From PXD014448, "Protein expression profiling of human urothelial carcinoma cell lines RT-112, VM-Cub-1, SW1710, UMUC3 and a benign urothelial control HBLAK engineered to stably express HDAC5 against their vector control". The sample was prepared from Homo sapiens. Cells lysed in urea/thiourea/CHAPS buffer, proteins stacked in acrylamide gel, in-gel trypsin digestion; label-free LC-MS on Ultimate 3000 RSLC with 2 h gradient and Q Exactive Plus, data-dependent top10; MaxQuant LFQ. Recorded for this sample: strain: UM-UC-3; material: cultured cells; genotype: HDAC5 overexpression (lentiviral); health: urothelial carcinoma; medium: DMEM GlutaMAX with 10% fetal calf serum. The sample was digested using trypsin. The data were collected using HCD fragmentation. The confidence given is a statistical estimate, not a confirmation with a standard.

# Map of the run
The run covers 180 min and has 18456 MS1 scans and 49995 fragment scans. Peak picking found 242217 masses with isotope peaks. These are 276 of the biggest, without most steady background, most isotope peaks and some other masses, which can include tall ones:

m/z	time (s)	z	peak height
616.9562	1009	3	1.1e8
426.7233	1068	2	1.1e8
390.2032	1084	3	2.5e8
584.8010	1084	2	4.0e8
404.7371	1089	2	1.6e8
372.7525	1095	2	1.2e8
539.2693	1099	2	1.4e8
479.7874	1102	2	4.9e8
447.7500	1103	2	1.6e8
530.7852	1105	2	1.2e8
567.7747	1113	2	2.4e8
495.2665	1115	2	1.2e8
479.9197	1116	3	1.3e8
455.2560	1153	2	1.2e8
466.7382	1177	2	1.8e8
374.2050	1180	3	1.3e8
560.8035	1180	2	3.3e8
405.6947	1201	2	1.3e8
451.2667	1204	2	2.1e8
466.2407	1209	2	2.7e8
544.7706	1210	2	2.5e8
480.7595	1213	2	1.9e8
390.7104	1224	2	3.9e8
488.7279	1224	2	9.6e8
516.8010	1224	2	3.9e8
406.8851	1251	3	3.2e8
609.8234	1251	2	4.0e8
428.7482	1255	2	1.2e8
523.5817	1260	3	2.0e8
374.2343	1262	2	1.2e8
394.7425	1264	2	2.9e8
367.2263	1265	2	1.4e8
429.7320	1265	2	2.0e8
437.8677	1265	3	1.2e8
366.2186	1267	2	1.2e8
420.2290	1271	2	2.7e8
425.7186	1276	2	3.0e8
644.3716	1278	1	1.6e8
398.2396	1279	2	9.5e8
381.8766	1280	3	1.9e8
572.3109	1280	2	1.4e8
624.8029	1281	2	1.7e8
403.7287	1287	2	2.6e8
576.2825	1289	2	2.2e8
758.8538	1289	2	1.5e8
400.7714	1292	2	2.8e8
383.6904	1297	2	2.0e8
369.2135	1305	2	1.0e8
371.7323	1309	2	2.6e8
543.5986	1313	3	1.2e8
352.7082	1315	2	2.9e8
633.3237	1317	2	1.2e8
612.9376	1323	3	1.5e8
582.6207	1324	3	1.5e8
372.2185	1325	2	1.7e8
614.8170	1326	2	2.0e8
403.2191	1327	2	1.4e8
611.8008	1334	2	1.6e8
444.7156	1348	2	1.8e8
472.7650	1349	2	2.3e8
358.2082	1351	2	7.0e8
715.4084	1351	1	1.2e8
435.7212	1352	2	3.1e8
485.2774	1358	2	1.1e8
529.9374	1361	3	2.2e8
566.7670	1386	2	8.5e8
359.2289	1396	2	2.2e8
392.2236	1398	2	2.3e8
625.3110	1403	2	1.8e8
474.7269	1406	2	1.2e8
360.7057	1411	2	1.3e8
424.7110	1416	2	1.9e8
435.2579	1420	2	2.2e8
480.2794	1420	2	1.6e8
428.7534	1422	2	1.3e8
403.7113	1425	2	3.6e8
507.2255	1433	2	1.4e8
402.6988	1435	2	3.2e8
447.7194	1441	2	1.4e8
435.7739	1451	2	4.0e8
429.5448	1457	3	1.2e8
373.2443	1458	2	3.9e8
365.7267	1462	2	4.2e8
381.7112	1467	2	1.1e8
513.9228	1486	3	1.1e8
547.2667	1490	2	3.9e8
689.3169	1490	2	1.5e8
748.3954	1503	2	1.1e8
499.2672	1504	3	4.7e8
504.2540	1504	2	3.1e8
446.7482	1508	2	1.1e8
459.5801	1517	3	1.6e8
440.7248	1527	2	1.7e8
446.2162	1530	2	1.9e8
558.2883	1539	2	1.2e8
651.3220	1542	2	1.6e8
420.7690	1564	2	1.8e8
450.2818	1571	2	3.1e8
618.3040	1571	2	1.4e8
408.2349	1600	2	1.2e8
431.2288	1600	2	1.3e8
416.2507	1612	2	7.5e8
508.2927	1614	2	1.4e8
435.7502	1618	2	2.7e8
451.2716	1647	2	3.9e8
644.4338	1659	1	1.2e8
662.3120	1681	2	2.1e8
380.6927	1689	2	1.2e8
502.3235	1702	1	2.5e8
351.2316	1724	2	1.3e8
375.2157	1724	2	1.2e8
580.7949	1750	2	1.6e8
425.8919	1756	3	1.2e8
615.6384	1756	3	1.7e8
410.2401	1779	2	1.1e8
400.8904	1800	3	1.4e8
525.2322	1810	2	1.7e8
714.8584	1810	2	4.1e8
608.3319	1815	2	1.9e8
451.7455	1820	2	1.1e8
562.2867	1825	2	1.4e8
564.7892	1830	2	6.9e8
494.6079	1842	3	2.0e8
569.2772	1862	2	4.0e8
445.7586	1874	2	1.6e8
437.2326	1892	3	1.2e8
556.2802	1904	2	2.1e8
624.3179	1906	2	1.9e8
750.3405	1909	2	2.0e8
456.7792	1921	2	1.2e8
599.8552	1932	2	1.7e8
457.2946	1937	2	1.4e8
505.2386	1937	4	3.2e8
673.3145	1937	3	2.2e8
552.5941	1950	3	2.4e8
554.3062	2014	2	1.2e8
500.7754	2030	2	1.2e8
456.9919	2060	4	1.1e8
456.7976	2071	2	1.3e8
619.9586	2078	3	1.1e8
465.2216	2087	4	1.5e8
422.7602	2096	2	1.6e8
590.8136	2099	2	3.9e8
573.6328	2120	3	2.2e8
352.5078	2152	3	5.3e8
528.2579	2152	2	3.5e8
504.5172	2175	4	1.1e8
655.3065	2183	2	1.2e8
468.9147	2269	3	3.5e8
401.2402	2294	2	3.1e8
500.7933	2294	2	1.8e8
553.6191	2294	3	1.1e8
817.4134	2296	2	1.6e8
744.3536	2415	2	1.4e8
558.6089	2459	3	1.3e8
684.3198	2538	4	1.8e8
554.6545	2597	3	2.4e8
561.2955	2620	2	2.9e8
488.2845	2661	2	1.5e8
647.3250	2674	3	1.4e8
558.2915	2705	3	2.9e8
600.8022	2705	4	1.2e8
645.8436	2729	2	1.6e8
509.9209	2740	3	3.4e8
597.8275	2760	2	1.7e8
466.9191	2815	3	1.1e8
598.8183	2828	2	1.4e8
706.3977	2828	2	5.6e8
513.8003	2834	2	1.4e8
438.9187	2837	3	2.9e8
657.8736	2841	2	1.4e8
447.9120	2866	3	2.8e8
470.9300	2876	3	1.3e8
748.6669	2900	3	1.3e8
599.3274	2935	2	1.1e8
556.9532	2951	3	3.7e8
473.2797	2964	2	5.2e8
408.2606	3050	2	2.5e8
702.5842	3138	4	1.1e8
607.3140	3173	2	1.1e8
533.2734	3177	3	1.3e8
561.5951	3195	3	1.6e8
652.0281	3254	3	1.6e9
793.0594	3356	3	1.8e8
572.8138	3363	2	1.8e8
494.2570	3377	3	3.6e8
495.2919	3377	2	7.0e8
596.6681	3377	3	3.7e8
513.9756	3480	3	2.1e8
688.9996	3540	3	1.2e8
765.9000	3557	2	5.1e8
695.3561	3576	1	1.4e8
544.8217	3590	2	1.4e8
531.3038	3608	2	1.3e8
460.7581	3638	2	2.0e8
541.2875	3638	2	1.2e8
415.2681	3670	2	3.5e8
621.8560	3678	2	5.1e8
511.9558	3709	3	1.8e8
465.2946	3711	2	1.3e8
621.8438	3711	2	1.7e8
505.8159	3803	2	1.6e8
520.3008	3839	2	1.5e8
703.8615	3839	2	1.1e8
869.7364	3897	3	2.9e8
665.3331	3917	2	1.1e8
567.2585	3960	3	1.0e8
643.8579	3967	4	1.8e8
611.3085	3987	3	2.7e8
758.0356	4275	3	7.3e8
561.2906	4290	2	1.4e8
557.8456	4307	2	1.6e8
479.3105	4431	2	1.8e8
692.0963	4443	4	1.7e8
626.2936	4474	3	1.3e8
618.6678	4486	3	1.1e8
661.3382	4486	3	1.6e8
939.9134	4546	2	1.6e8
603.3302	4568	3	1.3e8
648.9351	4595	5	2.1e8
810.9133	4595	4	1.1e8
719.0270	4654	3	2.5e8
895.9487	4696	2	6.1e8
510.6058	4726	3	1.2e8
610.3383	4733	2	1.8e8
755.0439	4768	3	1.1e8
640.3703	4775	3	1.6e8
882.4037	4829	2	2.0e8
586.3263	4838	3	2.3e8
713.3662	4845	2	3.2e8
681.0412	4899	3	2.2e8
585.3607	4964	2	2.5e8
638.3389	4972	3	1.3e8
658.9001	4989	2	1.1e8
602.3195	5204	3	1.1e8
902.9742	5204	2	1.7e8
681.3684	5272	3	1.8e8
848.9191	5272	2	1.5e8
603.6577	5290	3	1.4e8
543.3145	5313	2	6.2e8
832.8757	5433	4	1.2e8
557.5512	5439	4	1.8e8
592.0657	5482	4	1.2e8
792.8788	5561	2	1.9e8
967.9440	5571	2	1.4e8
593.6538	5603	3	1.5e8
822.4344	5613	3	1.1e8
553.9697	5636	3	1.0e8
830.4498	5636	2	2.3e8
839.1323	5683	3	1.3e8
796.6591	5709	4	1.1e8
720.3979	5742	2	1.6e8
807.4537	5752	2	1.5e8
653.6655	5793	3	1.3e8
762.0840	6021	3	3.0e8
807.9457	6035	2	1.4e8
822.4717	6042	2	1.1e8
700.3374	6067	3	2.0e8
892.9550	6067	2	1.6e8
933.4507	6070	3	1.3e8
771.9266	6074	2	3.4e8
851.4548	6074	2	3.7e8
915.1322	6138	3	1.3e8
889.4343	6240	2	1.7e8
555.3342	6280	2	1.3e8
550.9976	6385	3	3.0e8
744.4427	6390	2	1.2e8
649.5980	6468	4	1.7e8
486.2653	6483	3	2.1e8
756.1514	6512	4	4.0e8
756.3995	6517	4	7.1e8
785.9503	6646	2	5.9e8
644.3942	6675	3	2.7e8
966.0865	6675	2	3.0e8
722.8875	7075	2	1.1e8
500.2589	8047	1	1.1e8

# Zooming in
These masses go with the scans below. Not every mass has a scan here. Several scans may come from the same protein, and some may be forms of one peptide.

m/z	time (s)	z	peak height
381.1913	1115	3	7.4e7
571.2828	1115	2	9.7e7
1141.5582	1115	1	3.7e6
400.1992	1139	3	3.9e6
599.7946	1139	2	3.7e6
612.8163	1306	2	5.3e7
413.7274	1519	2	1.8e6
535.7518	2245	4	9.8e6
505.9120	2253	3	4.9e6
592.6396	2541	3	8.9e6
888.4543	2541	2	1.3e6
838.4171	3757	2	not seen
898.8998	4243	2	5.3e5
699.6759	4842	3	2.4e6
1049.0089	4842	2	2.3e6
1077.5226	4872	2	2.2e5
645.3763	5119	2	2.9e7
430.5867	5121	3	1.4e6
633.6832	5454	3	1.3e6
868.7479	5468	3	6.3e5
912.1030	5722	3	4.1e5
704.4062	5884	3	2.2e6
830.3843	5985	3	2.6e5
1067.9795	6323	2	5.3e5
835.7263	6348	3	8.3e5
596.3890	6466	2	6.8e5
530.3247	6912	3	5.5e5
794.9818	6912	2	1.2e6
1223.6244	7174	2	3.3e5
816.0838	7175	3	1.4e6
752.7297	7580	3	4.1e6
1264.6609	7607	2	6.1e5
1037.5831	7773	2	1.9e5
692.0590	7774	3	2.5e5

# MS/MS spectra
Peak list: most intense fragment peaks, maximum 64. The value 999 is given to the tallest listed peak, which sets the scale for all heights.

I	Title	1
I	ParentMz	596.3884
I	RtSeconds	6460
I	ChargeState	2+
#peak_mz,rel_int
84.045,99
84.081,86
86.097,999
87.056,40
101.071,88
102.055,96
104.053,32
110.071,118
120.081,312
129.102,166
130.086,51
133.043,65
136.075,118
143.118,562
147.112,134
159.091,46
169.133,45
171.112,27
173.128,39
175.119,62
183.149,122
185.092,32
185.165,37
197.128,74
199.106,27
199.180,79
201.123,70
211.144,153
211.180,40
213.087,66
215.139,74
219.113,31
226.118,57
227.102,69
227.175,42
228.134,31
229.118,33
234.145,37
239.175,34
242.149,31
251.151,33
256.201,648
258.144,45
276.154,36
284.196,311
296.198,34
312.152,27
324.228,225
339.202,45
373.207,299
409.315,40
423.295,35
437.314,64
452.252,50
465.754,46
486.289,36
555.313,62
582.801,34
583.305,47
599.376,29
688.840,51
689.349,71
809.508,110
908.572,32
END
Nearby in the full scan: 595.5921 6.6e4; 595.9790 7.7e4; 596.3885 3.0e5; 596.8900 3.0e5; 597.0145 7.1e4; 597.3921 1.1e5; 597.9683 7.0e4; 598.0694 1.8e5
ID: [Carbamidomethyl]-LLVPILLPEK
Certainty: 85%
Could also be: n/a
Source protein: Mannose-P-dolichol utilization defect 1 protein (MPDU1, O75352)
Peak assignments:
* 147.112 = y1 +K
* 276.154 = y2 +E
* 373.207 = y3 +P
* 486.289 = y4 +L
* 599.376 = y5 +L
* 809.508 = y7 +PI
* 908.572 = y8 +V
* 171.112 = b1 +[Carbamidomethyl]-L
* 284.196 = b2 +L
* 129.102 = y1-H2O
* 130.086 = y1-NH3
* 258.144 = y2-H2O
* 143.118 = a1
* 256.201 = a2
* 169.133 = int. VP-CO
* 183.149 = int. PI-CO
* 197.128 = int. VP
* 199.106 = int. PE-CO
* 199.180 = int. IL-CO
* 211.144 = int. PI
* 227.102 = int. PE
* 227.175 = int. IL
* 324.228 = int. PIL
* 423.295 = int. LVPI
* 437.314 = int. PILL
* 84.045 = imm E-H2O
* 84.081 = imm K-NH3
* 86.097 = imm L/I
* 102.055 = imm E

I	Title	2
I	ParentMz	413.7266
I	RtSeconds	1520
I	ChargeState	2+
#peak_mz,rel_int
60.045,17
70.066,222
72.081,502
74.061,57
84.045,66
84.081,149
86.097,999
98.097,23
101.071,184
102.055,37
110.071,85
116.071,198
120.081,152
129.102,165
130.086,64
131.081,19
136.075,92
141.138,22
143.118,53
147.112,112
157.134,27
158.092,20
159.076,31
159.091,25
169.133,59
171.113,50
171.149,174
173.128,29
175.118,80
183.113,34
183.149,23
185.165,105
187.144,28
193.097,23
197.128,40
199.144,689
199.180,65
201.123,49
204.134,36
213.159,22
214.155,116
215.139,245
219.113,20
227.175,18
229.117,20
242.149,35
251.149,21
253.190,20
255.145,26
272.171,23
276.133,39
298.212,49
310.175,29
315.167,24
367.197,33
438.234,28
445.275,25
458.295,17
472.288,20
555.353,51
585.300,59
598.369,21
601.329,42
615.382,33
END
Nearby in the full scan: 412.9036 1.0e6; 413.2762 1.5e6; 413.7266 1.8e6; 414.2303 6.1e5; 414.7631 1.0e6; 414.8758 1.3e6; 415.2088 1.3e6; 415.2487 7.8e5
ID: no confident match

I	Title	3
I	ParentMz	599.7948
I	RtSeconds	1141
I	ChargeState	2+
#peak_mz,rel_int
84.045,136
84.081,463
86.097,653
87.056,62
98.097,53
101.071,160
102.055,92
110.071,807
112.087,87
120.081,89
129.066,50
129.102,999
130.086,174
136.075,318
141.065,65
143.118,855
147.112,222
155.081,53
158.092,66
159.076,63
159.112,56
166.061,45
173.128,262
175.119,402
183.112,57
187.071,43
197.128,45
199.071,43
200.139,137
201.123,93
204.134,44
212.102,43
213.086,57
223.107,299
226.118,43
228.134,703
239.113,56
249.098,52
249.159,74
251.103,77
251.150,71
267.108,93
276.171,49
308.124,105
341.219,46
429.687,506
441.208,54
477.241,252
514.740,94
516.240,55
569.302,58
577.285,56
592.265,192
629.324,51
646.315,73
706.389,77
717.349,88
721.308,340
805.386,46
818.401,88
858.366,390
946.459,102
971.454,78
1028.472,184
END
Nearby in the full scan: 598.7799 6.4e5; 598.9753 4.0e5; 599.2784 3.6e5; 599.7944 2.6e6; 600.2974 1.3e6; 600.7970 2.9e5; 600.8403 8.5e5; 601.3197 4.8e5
ID: [Carbamidomethyl]-LGIHEDSTNR
Certainty: 85%
Could also be: n/a
Source protein: Heat shock protein HSP 90-beta (HSP90AB1, P08238)
Peak assignments:
* 175.119 = y1 +R
* 477.241 = y4 +STN
* 592.265 = y5 +D
* 721.308 = y6 +E
* 858.366 = y7 +H
* 429.687 = y7(2+)
* 971.454 = y8 +I
* 1028.472 = y9 +G
* 514.740 = y9(2+)
* 228.134 = b2 +[Carbamidomethyl]-LG
* 341.219 = b3 +I
* 158.092 = y1-NH3
* 143.118 = a1
* 200.139 = a2
* 239.113 = int. HE-CO
* 249.098 = int. HE-H2O
* 251.150 = int. IH
* 267.108 = int. HE
* 84.045 = imm E-H2O
* 86.097 = imm L/I
* 87.056 = imm N
* 102.055 = imm E
* 110.071 = imm H
* 112.087 = imm R-NH3

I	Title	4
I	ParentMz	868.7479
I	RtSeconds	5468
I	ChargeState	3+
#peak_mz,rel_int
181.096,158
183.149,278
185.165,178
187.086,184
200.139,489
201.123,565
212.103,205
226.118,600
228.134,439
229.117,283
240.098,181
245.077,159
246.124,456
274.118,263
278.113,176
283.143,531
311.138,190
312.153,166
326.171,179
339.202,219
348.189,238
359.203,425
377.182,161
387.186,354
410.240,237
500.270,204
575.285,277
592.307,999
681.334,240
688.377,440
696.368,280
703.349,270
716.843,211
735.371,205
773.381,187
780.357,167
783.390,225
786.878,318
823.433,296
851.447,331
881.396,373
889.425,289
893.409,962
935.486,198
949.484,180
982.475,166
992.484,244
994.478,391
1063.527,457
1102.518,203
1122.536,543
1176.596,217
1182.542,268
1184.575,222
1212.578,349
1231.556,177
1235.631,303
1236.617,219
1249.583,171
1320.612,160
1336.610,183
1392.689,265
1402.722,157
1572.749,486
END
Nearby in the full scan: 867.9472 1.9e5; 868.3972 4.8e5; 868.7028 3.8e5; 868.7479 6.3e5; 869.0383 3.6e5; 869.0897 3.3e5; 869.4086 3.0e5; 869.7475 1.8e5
ID: RGFEVVYMTEPIDEYC[Carbamidomethyl]VQQLK
Certainty: 90%
Could also be: n/a
Source protein: Heat shock protein HSP 90-beta (HSP90AB1, P08238)
Peak assignments:
* 1182.542 = y9
* 1392.689 = y11 +PI
* 1122.536 = y18(2+)
* 688.377 = b6
* 851.447 = b7 +Y
* 982.475 = b8 +M
* 1212.578 = b10 +TE
* 703.349 = b12-NH3(2+)
* 1184.575 = a10

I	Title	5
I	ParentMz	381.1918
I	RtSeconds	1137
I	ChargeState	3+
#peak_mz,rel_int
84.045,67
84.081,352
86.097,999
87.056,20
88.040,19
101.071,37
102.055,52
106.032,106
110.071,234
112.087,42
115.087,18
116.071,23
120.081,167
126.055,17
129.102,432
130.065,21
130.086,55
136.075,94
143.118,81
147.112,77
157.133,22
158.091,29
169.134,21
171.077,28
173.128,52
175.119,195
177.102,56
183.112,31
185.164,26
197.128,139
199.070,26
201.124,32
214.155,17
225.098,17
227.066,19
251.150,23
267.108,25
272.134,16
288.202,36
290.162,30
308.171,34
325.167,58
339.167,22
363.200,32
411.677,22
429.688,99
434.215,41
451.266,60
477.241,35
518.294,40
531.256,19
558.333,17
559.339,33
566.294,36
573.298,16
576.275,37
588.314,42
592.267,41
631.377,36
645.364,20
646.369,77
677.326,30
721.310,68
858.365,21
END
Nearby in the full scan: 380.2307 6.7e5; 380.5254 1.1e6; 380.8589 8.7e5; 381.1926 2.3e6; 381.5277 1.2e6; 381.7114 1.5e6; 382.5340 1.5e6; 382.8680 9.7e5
Relative to scan 3, this peptide measures about 57.02 Da lighter. The peaks in common include scan 3's y1, y4, y5, y6, y7 and y7(2+).
ID: LGIHEDSTNR
Certainty: 99%
Could also be: n/a
Source protein: Heat shock protein HSP 90-beta (HSP90AB1, P08238)
Peak assignments:
* 175.119 = y1 +R
* 477.241 = y4 +STN
* 592.267 = y5 +D
* 721.310 = y6 +E
* 858.365 = y7 +H
* 429.688 = y7(2+)
* 158.091 = y1-NH3
* 272.134 = y2-NH3
* 143.118 = a2
* 308.171 = int. GIH
* 84.045 = imm E-H2O
* 86.097 = imm L/I
* 87.056 = imm N
* 88.040 = imm D
* 102.055 = imm E
* 110.071 = imm H
* 112.087 = imm R-NH3

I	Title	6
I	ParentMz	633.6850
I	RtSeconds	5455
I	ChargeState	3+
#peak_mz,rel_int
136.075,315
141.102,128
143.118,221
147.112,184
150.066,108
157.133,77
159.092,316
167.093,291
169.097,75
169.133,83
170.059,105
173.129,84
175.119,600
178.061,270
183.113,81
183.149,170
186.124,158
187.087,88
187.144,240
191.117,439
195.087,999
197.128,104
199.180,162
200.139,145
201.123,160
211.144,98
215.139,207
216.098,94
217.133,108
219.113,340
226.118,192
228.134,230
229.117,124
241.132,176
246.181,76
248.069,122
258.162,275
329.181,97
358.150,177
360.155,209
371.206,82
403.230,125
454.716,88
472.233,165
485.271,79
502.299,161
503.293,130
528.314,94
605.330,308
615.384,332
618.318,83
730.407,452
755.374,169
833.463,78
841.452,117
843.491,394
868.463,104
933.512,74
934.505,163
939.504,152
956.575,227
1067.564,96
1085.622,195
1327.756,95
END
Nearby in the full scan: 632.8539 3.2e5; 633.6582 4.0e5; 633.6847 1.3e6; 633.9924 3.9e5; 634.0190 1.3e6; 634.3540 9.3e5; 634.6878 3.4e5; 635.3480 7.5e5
ID: GHYTIGK[Carbamidomethyl]EIIDLVLDR
Certainty: 70%
Could also be: n/a
Source protein: Tubulin alpha-1B chain (TUBA1B, P68363) (or a close relative), if the peptide is right
Peak assignments:
* 175.119 = y1 +R
* 403.230 = y3 +LD
* 502.299 = y4 +V
* 615.384 = y5 +L
* 730.407 = y6 +D
* 843.491 = y7 +I
* 956.575 = y8 +I
* 1085.622 = y9 +E
* 1327.756 = y11 +GK[Carbamidomethyl]
* 195.087 = b2 +GH
* 358.150 = b3 +Y
* 472.233 = b8(2+)
* 485.271 = y4-NH3
* 167.093 = a2
* 136.075 = imm Y

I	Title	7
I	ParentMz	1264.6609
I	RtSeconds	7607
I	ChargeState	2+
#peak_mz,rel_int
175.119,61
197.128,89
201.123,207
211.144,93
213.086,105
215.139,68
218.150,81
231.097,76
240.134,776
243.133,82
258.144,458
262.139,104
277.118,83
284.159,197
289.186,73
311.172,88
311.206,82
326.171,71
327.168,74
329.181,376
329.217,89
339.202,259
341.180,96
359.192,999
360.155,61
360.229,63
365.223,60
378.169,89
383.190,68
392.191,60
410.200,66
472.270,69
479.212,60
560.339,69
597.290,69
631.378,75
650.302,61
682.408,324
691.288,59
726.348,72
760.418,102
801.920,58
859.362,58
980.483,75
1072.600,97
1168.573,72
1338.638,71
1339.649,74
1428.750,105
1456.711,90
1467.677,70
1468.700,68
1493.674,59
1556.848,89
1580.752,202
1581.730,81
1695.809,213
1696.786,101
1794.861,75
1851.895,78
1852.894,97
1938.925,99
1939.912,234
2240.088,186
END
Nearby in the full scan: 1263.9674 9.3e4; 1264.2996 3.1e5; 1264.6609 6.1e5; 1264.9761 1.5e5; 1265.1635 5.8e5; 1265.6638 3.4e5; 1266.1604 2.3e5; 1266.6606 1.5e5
ID: SLEGDLEDLKDQIAQLEASLAAAK
Certainty: 90%
Could also be: n/a
Source protein: Lamin-B1 (LMNB1, P20700)
Peak assignments:
* 218.150 = y2 +AK
* 289.186 = y3 +A
* 360.229 = y4 +A
* 560.339 = y6 +SL
* 631.378 = y7 +A
* 760.418 = y8 +E
* 1072.600 = y11 +AQL
* 1428.750 = y14 +DQI
* 1556.848 = y15 +K
* 201.123 = b2 +SL
* 859.362 = b8
* 1456.711 = b13
* 2240.088 = b21
* 597.290 = b6-H2O

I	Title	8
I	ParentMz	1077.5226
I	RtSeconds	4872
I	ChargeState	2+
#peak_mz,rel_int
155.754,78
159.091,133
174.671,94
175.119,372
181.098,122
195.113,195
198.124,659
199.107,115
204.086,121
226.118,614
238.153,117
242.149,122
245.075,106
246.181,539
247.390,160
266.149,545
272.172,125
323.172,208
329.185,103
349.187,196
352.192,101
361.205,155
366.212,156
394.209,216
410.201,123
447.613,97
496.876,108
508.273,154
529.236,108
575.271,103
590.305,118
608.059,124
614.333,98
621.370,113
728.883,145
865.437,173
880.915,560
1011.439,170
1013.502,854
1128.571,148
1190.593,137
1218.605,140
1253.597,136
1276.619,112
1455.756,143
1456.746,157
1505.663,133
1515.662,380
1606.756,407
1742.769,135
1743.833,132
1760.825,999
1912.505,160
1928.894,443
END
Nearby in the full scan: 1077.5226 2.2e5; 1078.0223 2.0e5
ID: [Carbamidomethyl]-APPAPGPASGGSGEVDELFDVK
Certainty: 40%
Could also be: n/a
Source protein: Coatomer subunit epsilon (COPE, O14579), if the peptide is right
Peak assignments:
* 246.181 = y2 +VK
* 361.205 = y3 +D
* 508.273 = y4 +F
* 621.370 = y5 +L
* 865.437 = y7 +DE
* 1606.756 = y16
* 1760.825 = y18 +PG
* 880.915 = y18(2+)
* 1928.894 = y20 +PA
* 1013.502 = y21(2+) +P
* 226.118 = b2 +[Carbamidomethyl]-AP
* 323.172 = b3 +P
* 394.209 = b4 +A
* 1276.619 = y12-H2O
* 1743.833 = y18-NH3
* 1515.662 = b17-H2O
* 198.124 = a2
* 366.212 = a4
* 195.113 = int. PP
* 245.075 = int. DE
* 266.149 = int. PPA
* 410.201 = int. PGPAS

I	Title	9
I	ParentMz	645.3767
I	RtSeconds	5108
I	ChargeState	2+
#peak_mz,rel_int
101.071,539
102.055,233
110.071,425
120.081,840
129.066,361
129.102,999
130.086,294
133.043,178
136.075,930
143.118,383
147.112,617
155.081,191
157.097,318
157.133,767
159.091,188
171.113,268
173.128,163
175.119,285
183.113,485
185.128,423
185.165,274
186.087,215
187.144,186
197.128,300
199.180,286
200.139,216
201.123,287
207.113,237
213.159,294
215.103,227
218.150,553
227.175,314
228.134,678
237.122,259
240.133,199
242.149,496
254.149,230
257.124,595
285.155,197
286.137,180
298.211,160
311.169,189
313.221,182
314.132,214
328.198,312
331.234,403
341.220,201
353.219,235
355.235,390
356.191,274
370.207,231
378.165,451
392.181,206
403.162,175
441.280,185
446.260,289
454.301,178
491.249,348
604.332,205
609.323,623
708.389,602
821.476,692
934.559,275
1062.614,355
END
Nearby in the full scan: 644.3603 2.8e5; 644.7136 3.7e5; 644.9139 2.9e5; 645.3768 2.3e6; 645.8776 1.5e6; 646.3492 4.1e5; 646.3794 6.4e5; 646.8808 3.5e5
ID: GAVGALLVYDIAK
Certainty: 99%
Could also be: n/a
Source protein: Ras-related protein Rab-11B (RAB11B, Q15907) (or a close relative)
Peak assignments:
* 147.112 = y1 +K
* 218.150 = y2 +A
* 331.234 = y3 +I
* 446.260 = y4 +D
* 609.323 = y5 +Y
* 708.389 = y6 +V
* 821.476 = y7 +L
* 934.559 = y8 +L
* 1062.614 = y10 +GA
* 129.066 = b2 +GA
* 228.134 = b3 +V
* 285.155 = b4 +G
* 356.191 = b5 +A
* 129.102 = y1-H2O
* 130.086 = y1-NH3
* 201.123 = y2-NH3
* 313.221 = y3-H2O
* 101.071 = a2
* 200.139 = a3
* 328.198 = a5
* 242.149 = int. GAL
* 298.211 = int. ALL
* 341.220 = int. VGAL
* 355.235 = int. GALL
* 378.165 = int. VYD
* 392.181 = int. YDI
* 491.249 = int. LVYD
* 136.075 = imm Y

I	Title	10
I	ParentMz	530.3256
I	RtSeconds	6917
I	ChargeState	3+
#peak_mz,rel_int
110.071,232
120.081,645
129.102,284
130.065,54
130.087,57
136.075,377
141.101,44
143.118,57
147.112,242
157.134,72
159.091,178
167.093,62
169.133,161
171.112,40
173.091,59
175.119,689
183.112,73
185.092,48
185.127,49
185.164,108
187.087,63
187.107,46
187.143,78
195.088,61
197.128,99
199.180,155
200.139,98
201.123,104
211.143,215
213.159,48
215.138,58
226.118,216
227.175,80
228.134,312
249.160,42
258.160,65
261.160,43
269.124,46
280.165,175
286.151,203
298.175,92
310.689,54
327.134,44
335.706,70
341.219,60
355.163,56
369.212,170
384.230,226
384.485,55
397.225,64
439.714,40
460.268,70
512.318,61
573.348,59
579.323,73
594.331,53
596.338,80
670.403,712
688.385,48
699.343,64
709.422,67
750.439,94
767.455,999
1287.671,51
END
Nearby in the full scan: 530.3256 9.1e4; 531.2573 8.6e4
ID: INLPVTALPPLWVR
Certainty: 99%
Could also be: n/a
Source protein: Protein zwilch homolog (ZWILCH, Q9H900)
Peak assignments:
* 175.119 = y1 +R
* 460.268 = y3 +WV
* 573.348 = y4 +L
* 670.403 = y5 +P
* 335.706 = y5(2+)
* 767.455 = y6 +P
* 384.230 = y6(2+)
* 228.134 = b2 +IN
* 341.219 = b3 +L
* 709.422 = b7
* 750.439 = y6-NH3
* 200.139 = a2
* 280.165 = int. PVT-H2O
* 298.175 = int. PVT
* 369.212 = int. PVTA
* 397.225 = int. PLW
* 159.091 = imm W

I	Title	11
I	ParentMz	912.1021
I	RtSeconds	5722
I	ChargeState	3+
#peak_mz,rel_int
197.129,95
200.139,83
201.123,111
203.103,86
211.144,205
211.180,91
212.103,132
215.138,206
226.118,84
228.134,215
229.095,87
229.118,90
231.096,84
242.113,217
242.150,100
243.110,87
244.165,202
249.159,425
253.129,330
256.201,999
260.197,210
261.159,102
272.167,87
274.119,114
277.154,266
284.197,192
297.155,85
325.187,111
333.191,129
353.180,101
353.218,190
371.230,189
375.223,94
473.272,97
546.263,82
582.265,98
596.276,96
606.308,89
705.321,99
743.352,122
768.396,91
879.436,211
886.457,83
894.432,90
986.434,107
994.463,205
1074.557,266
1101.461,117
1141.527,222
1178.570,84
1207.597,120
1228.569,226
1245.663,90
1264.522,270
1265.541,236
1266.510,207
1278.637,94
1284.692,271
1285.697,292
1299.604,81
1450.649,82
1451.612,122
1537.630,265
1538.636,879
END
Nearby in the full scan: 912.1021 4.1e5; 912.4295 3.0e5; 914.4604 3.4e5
ID: KVAWSPC[Carbamidomethyl]GNYLASASFDATTC[Carbamidomethyl]IWK with an M+1 precursor
Certainty: 90%
Could also be: n/a
Source protein: Probable cytosolic iron-sulfur protein assembly protein CIAO1 (CIAO1, O76071)
Peak assignments:
* 333.191 = y2 +WK
* 606.308 = y4 +C[Carbamidomethyl]I
* 879.436 = y7 +ATT
* 994.463 = y8 +D
* 1141.527 = y9 +F
* 1228.569 = y10 +S
* 1299.604 = y11 +A
* 582.265 = b10(2+)
* 211.144 = b2-NH3

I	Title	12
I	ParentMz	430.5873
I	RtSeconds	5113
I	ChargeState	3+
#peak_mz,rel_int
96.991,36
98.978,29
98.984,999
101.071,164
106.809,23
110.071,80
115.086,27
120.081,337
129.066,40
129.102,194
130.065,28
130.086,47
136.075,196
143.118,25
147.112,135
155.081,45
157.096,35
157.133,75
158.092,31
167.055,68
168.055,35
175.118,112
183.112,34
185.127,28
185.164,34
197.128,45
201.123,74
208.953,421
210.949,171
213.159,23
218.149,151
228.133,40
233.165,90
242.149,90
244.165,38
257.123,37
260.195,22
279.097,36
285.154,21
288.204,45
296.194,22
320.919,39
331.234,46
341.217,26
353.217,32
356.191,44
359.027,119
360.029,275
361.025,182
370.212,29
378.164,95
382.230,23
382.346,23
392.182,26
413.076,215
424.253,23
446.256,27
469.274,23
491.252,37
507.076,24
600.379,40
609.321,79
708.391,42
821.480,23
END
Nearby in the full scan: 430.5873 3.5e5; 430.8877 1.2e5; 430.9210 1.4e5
Same neutral mass as scan 9, at another charge and at about the same time. Recurring here: scan 9's b5, y1, y2, y3, y4, y5, y6 and y7.
ID: GAVGALLVYDIAK
Certainty: 99%
Could also be: n/a
Source protein: Ras-related protein Rab-11B (RAB11B, Q15907) (or a close relative)
Peak assignments:
* 147.112 = y1 +K
* 218.149 = y2 +A
* 331.234 = y3 +I
* 446.256 = y4 +D
* 609.321 = y5 +Y
* 708.391 = y6 +V
* 821.480 = y7 +L
* 129.066 = b2 +GA
* 228.133 = b3 +V
* 285.154 = b4 +G
* 356.191 = b5 +A
* 469.274 = b6 +L
* 129.102 = y1-H2O
* 130.086 = y1-NH3
* 201.123 = y2-NH3
* 101.071 = a2
* 242.149 = int. GAL
* 341.217 = int. VGAL
* 378.164 = int. VYD
* 392.182 = int. YDI
* 491.252 = int. LVYD
* 136.075 = imm Y

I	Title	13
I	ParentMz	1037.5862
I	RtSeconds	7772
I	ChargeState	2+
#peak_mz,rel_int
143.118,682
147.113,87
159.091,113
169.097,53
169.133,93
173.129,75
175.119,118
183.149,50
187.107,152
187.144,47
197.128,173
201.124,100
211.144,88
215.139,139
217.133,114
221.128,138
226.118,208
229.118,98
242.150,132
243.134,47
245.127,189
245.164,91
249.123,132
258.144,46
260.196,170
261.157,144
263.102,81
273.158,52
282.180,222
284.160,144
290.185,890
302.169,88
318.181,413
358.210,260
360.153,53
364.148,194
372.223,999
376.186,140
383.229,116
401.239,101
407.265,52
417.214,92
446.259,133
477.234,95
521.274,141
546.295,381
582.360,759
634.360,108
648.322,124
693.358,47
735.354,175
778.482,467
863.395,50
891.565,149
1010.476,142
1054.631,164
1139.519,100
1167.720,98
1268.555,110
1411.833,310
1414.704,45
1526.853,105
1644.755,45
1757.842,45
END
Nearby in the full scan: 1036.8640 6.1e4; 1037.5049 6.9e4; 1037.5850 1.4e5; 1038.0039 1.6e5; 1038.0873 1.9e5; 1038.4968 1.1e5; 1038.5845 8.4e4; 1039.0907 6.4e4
ID: VSITFDPFLYLPVPLPQK
Certainty: 99%
Could also be: n/a
Source protein: Ubiquitin carboxyl-terminal hydrolase 19 (USP19, O94966)
Peak assignments:
* 147.113 = y1 +K
* 372.223 = y3 +PQ
* 582.360 = y5 +PL
* 778.482 = y7 +PV
* 891.565 = y8 +L
* 1054.631 = y9 +Y
* 1167.720 = y10 +L
* 1411.833 = y12 +PF
* 1526.853 = y13 +D
* 187.107 = b2 +VS
* 401.239 = b4 +IT
* 258.144 = y2-NH3
* 169.097 = b2-H2O
* 282.180 = b3-H2O
* 383.229 = b4-H2O
* 284.160 = int. SIT-H2O
* 302.169 = int. SIT
* 358.210 = int. PFL
* 360.153 = int. FDP
* 364.148 = int. TFD
* 407.265 = int. LPVP
* 477.234 = int. ITFD
* 521.274 = int. PFLY
* 634.360 = int. PFLYL

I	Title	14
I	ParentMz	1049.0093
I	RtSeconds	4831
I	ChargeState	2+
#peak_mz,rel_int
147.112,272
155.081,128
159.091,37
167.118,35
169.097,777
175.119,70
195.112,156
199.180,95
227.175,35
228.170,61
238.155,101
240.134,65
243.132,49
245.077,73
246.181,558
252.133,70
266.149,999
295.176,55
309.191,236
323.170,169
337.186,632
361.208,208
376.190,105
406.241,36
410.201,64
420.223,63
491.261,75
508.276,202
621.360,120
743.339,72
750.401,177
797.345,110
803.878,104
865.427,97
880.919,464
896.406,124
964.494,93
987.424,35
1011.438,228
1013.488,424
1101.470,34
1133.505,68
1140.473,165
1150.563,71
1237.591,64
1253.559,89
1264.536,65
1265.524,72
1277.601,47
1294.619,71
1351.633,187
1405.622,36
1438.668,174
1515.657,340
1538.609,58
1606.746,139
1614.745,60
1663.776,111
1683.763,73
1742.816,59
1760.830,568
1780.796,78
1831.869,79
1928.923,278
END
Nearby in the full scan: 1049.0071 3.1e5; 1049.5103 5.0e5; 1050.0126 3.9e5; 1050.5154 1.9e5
ID: APPAPGPASGGSGEVDELFDVK
Certainty: 99%
Could also be: n/a
Source protein: Coatomer subunit epsilon (COPE, O14579)
Peak assignments:
* 147.112 = y1 +K
* 246.181 = y2 +V
* 361.208 = y3 +D
* 508.276 = y4 +F
* 621.360 = y5 +L
* 750.401 = y6 +E
* 865.427 = y7 +D
* 964.494 = y8 +V
* 1150.563 = y10 +GE
* 1237.591 = y11 +S
* 1294.619 = y12 +G
* 1351.633 = y13 +G
* 1438.668 = y14 +S
* 1606.746 = y16 +PA
* 803.878 = y16(2+)
* 1663.776 = y17 +G
* 1760.830 = y18 +P
* 880.919 = y18(2+)
* 1831.869 = y19 +A
* 1928.923 = y20 +P
* 1013.488 = y21(2+) +P
* 169.097 = b2 +AP
* 266.149 = b3 +P
* 337.186 = b4 +A
* 491.261 = b6 +PG
* 228.170 = y2-H2O
* 1742.816 = y18-H2O
* 238.155 = a3
* 309.191 = a4
* 155.081 = int. PG
* 167.118 = int. PP-CO
* 195.112 = int. PP
* 243.132 = int. EL
* 245.077 = int. DE
* 252.133 = int. PGP
* 323.170 = int. PAPG
* 410.201 = int. PGPAS
* 420.223 = int. PPAPG

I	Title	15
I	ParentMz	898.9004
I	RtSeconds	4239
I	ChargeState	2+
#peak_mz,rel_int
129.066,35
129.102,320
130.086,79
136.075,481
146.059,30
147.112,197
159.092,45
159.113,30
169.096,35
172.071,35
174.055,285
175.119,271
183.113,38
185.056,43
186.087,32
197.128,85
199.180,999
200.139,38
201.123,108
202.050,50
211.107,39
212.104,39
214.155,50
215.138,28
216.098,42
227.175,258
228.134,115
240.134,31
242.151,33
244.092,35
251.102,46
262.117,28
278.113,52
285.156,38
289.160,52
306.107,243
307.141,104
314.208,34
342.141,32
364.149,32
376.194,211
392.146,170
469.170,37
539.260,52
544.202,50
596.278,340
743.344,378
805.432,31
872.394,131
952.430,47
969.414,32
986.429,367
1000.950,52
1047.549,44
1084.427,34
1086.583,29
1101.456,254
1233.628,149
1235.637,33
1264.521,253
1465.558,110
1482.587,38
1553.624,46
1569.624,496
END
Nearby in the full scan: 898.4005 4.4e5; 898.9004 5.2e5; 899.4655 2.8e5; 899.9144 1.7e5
ID: unknown

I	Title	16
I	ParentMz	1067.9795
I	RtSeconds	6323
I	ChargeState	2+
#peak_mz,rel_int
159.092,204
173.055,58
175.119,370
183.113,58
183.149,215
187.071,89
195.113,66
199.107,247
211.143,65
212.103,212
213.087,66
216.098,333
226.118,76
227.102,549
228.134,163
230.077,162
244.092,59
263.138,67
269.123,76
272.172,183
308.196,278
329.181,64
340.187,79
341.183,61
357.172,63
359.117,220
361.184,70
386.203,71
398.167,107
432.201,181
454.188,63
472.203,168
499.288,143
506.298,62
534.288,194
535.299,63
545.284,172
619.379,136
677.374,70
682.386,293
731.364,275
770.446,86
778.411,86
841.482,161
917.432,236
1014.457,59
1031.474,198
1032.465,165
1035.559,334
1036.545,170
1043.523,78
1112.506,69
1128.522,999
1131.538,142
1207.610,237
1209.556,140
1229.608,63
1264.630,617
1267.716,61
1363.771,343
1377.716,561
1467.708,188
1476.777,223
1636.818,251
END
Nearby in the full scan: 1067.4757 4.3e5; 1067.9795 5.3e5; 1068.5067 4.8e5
ID: no reliable match

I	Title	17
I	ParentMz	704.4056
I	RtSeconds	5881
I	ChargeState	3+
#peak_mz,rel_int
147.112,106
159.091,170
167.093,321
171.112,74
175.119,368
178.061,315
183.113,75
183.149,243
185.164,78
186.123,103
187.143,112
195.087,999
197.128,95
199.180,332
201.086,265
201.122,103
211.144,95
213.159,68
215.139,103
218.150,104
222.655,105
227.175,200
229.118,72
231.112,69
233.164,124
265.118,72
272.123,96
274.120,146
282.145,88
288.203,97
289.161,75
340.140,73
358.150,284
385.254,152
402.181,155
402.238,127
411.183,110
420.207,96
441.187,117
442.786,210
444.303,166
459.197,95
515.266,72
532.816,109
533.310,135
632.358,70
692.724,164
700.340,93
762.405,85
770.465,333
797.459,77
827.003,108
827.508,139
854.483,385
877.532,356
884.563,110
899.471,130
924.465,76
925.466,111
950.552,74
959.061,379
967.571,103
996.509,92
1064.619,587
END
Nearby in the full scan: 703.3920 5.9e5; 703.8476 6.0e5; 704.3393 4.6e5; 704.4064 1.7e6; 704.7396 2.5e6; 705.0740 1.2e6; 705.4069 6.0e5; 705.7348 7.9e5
ID: GHYTIGKEIIDLVLDRIR
Certainty: 90%
Could also be: n/a
Source protein: Tubulin alpha-1B chain (TUBA1B, P68363) (or a close relative)
Peak assignments:
* 175.119 = y1 +R
* 288.203 = y2 +I
* 444.303 = y3 +R
* 222.655 = y3(2+)
* 884.563 = y7
* 442.786 = y7(2+)
* 770.465 = y13(2+)
* 827.003 = y14(2+) +I
* 877.532 = y15(2+) +T
* 959.061 = y16(2+) +Y
* 195.087 = b2 +GH
* 358.150 = b3 +Y
* 459.197 = b4 +T
* 950.552 = y16-NH3(2+)
* 340.140 = b3-H2O
* 441.187 = b4-H2O
* 167.093 = a2
* 827.508 = y14(2+) isotope

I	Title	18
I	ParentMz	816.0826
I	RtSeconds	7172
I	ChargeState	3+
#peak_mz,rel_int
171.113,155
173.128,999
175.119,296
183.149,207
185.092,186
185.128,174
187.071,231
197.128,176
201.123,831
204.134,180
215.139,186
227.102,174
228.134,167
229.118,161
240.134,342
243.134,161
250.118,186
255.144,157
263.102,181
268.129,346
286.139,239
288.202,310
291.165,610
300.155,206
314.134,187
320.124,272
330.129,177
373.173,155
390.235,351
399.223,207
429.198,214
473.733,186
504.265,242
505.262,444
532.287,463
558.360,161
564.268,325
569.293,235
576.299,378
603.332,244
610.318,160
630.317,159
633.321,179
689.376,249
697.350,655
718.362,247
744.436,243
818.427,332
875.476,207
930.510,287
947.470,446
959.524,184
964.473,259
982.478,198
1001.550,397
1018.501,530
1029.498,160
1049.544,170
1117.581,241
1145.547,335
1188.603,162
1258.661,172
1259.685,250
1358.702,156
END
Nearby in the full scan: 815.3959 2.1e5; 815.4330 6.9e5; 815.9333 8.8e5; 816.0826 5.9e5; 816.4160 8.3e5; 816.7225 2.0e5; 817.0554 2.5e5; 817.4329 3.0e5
ID: SPELAAQPSTYLAVAEELADVSGK
Certainty: 99%
Could also be: n/a
Source protein: Retinol dehydrogenase 13 (RDH13, Q8NBN7)
Peak assignments:
* 204.134 = y2 +GK
* 291.165 = y3 +S
* 390.235 = y4 +V
* 505.262 = y5 +D
* 576.299 = y6 +A
* 689.376 = y7 +L
* 818.427 = y8 +E
* 947.470 = y9 +E
* 1018.501 = y10 +A
* 1117.581 = y11 +V
* 1188.603 = y12 +A
* 185.092 = b2 +SP
* 314.134 = b3 +E
* 569.293 = b6 +LAA
* 697.350 = b7 +Q
* 982.478 = b10 +PST
* 1145.547 = b11 +Y
* 964.473 = b10-H2O
* 286.139 = a3
* 300.155 = int. VAE
* 330.129 = int. AEE
* 373.173 = int. ADVS
* 399.223 = int. LADV
* 429.198 = int. VAEE
* 610.318 = int. PELAAQ
* 633.321 = int. PSTYLA

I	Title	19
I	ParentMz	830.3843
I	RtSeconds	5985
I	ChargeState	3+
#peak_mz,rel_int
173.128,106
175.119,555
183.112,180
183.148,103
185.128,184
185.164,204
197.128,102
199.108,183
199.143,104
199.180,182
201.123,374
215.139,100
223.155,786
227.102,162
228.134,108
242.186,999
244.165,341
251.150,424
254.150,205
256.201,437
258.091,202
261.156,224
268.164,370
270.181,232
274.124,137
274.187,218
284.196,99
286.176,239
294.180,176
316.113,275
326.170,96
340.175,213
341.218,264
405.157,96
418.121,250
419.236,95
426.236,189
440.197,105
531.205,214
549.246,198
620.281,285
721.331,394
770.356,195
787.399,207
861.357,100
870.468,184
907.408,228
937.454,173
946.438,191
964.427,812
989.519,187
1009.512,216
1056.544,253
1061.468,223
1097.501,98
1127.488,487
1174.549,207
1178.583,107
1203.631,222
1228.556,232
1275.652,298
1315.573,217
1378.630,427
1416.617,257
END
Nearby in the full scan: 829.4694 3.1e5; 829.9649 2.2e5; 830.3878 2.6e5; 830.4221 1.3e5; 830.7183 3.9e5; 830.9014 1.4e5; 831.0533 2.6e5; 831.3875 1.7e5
ID: [Carbamidomethyl]-LVSSPC[Carbamidomethyl]C[Carbamidomethyl]IVTSTYGWTANMER
Certainty: 65%
Could also be: n/a
Source protein: Heat shock protein HSP 90-beta (HSP90AB1, P08238), if the peptide is right
Peak assignments:
* 175.119 = y1 +R
* 549.246 = y4 +NME
* 620.281 = y5 +A
* 721.331 = y6 +T
* 907.408 = y7 +W
* 964.427 = y8 +G
* 1127.488 = y9 +Y
* 1315.573 = y11 +ST
* 1416.617 = y12 +T
* 270.181 = b2 +[Carbamidomethyl]-LV
* 861.357 = b7
* 1174.549 = b10 +IVT
* 426.236 = b4-H2O
* 242.186 = a2
* 418.121 = int. PC[Carbamidomethyl]C[Carbamidomethyl]
* 531.205 = int. PC[Carbamidomethyl]C[Carbamidomethyl]I

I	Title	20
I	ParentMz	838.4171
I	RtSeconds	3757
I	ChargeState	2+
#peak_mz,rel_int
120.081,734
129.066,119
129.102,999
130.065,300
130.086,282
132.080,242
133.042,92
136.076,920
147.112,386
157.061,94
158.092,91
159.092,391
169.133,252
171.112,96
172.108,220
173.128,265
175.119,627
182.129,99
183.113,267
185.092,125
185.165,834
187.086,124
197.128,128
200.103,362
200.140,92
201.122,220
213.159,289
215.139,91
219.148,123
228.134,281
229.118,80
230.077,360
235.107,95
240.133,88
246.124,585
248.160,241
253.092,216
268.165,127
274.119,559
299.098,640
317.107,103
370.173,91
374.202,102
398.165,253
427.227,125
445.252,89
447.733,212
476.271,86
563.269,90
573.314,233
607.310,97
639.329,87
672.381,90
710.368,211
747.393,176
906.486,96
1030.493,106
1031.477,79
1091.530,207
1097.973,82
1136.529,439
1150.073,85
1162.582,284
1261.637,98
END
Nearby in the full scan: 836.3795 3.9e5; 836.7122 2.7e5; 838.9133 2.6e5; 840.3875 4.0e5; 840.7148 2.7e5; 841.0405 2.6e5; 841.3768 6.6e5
ID: [Carbamidomethyl]-AALNLPEAASYDEVR
Certainty: 35%
Could also be: n/a
Source protein: DNA-directed RNA polymerase I subunit RPA1 (POLR1A, O95602), if the peptide is right
Peak assignments:
* 175.119 = y1 +R
* 1136.529 = y10
* 129.066 = b1 +[Carbamidomethyl]-A
* 200.103 = b2 +A
* 427.227 = b4 +LN
* 158.092 = y1-NH3
* 172.108 = a2
* 136.076 = imm Y

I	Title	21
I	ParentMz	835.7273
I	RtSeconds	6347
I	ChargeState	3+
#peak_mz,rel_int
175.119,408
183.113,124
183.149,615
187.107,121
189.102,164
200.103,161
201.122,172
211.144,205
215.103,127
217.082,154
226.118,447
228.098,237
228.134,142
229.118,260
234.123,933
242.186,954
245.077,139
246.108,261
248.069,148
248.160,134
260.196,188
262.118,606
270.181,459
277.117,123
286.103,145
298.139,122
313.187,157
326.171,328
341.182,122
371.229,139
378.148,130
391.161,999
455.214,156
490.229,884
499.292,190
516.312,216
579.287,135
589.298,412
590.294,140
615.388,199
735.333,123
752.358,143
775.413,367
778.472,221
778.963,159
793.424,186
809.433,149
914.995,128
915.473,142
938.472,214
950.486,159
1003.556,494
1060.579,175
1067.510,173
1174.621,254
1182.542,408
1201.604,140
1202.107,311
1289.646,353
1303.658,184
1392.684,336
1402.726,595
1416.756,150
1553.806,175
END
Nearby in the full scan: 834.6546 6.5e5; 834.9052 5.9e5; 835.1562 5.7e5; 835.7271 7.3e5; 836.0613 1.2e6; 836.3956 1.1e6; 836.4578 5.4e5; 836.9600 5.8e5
ID: [Carbamidomethyl]-GFEVVYMTEPIDEYC[Carbamidomethyl]VQQLK
Certainty: 75%
Could also be: n/a
Source protein: Heat shock protein HSP 90-beta (HSP90AB1, P08238) (or a close relative), if the peptide is right
Peak assignments:
* 260.196 = y2 +LK
* 516.312 = y4 +QQ
* 775.413 = y6 +C[Carbamidomethyl]V
* 938.472 = y7 +Y
* 1067.510 = y8 +E
* 1182.542 = y9 +D
* 1392.684 = y11 +PI
* 262.118 = b2 +[Carbamidomethyl]-GF
* 391.161 = b3 +E
* 490.229 = b4 +V
* 589.298 = b5 +V
* 752.358 = b6 +Y
* 242.186 = y2-H2O
* 371.229 = y3-NH3
* 499.292 = y4-NH3
* 234.123 = a2
* 326.171 = int. PID
* 455.214 = int. EPID

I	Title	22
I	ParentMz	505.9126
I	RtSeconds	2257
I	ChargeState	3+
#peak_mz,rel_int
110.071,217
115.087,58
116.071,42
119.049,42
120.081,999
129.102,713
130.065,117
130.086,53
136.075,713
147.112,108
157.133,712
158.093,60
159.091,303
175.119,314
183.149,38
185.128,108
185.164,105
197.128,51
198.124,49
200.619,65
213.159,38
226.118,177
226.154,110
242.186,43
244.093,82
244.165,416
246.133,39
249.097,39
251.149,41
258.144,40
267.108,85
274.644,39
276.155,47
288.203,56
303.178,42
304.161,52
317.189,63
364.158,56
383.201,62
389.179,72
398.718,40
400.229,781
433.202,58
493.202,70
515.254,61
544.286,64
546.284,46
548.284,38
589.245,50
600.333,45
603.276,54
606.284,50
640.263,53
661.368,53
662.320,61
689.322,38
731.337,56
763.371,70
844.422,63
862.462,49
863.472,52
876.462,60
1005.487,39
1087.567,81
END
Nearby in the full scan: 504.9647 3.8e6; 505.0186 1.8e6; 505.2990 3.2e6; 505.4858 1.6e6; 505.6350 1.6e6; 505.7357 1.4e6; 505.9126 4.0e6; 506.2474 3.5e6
ID: FPEHELTFDPQR
Certainty: 99%
Could also be: n/a
Source protein: Hypoxia up-regulated protein 1 (HYOU1, Q9Y4L1)
Peak assignments:
* 175.119 = y1 +R
* 303.178 = y2 +Q
* 400.229 = y3 +P
* 200.619 = y3(2+)
* 515.254 = y4 +D
* 662.320 = y5 +F
* 763.371 = y6 +T
* 876.462 = y7 +L
* 1005.487 = y8 +E
* 640.263 = b5
* 158.093 = y1-NH3
* 383.201 = y3-NH3
* 364.158 = int. PEH
* 493.202 = int. PEHE
* 606.284 = int. PEHEL
* 110.071 = imm H
* 120.081 = imm F

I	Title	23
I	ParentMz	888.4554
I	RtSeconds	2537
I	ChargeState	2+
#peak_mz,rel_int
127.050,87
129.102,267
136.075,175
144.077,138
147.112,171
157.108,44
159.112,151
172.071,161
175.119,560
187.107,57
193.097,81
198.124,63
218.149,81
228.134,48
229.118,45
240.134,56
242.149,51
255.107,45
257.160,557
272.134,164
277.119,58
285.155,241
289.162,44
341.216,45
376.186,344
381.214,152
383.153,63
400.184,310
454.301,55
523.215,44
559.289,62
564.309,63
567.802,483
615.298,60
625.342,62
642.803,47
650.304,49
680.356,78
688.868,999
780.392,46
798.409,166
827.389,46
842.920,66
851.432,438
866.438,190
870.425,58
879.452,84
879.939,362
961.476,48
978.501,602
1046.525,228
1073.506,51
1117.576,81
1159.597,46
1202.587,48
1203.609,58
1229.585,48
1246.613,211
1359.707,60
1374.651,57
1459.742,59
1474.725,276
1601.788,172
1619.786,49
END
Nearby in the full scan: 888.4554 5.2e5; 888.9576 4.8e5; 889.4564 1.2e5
ID: [Carbamidomethyl]-NLDIERPTYTNLNR
Certainty: 85%
Could also be: n/a
Source protein: Tubulin alpha-1B chain (TUBA1B, P68363) (or a close relative)
Peak assignments:
* 175.119 = y1 +R
* 289.162 = y2 +N
* 780.392 = y6
* 978.501 = y8 +PT
* 567.802 = y9(2+) +R
* 688.868 = y11(2+) +IE
* 172.071 = b1 +[Carbamidomethyl]-N
* 285.155 = b2 +L
* 400.184 = b3 +D
* 798.409 = b6 +IER
* 1374.651 = b11
* 1601.788 = b13 +LN
* 157.108 = y1-H2O
* 272.134 = y2-NH3
* 961.476 = y8-NH3
* 1117.576 = y9-NH3
* 559.289 = y9-NH3(2+)
* 1246.613 = y10-NH3
* 1359.707 = y11-NH3
* 680.356 = y11-NH3(2+)
* 1474.725 = y12-NH3
* 383.153 = b3-NH3
* 144.077 = a1
* 257.160 = a2
* 879.452 = parent-H2O(2+)
* 879.939 = parent-NH3(2+)
* 228.134 = int. NL
* 229.118 = int. LD
* 136.075 = imm Y

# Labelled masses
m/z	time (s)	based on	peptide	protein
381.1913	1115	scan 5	LGIHEDSTNR	HSP90AB1
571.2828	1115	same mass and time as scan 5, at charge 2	LGIHEDSTNR	HSP90AB1
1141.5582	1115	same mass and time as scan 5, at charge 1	LGIHEDSTNR	HSP90AB1
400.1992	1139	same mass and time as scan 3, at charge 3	[Carbamidomethyl]-LGIHEDSTNR	HSP90AB1
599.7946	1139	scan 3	[Carbamidomethyl]-LGIHEDSTNR	HSP90AB1
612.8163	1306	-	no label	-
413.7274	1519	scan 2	no label	-
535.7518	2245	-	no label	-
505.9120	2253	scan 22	FPEHELTFDPQR	HYOU1
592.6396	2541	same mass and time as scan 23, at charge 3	[Carbamidomethyl]-NLDIERPTYTNLNR	TUBA1B (or a close relative)
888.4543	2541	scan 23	[Carbamidomethyl]-NLDIERPTYTNLNR	TUBA1B (or a close relative)
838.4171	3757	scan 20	[Carbamidomethyl]-AALNLPEAASYDEVR (only a guess)	POLR1A, if the peptide is right
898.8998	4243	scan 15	no label	-
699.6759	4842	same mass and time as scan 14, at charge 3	APPAPGPASGGSGEVDELFDVK	COPE
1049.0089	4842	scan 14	APPAPGPASGGSGEVDELFDVK	COPE
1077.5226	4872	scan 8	[Carbamidomethyl]-APPAPGPASGGSGEVDELFDVK (only a guess)	COPE, if the peptide is right
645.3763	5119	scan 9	GAVGALLVYDIAK	RAB11B (or a close relative)
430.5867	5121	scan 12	GAVGALLVYDIAK	RAB11B (or a close relative)
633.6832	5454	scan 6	GHYTIGK[Carbamidomethyl]EIIDLVLDR (uncertain)	TUBA1B (or a close relative), if the peptide is right
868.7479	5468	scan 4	RGFEVVYMTEPIDEYC[Carbamidomethyl]VQQLK	HSP90AB1
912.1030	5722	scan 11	KVAWSPC[Carbamidomethyl]GNYLASASFDATTC[Carbamidomethyl]IWK with an M+1 precursor	CIAO1
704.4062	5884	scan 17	GHYTIGKEIIDLVLDRIR	TUBA1B (or a close relative)
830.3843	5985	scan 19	[Carbamidomethyl]-LVSSPC[Carbamidomethyl]C[Carbamidomethyl]IVTSTYGWTANMER (uncertain)	HSP90AB1, if the peptide is right
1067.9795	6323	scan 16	no label	-
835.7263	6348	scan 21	[Carbamidomethyl]-GFEVVYMTEPIDEYC[Carbamidomethyl]VQQLK (uncertain)	HSP90AB1 (or a close relative), if the peptide is right
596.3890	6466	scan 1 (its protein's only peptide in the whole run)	[Carbamidomethyl]-LLVPILLPEK	MPDU1 (rests on one peptide)
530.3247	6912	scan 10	INLPVTALPPLWVR	ZWILCH
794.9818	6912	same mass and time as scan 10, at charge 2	INLPVTALPPLWVR	ZWILCH
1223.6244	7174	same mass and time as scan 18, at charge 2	SPELAAQPSTYLAVAEELADVSGK	RDH13
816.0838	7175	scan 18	SPELAAQPSTYLAVAEELADVSGK	RDH13
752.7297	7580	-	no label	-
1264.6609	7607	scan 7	SLEGDLEDLKDQIAQLEASLAAAK	LMNB1
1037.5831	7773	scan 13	VSITFDPFLYLPVPLPQK	USP19
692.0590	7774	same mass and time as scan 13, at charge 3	VSITFDPFLYLPVPLPQK	USP19

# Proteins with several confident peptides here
- Scans 3, 4 and 5: 2 peptides of Heat shock protein HSP 90-beta (HSP90AB1, P08238). These scans cover residues 439-448 and 506-526 of its 724 residues. Scans 19 and 21 may belong here too.
- Scans 17 and 23: 2 peptides of Tubulin alpha-1B chain (TUBA1B, P68363). These scans cover residues 106-123 and 216-229 of its 451 residues. Each could also come from a close relative. Scan 6 may belong here too.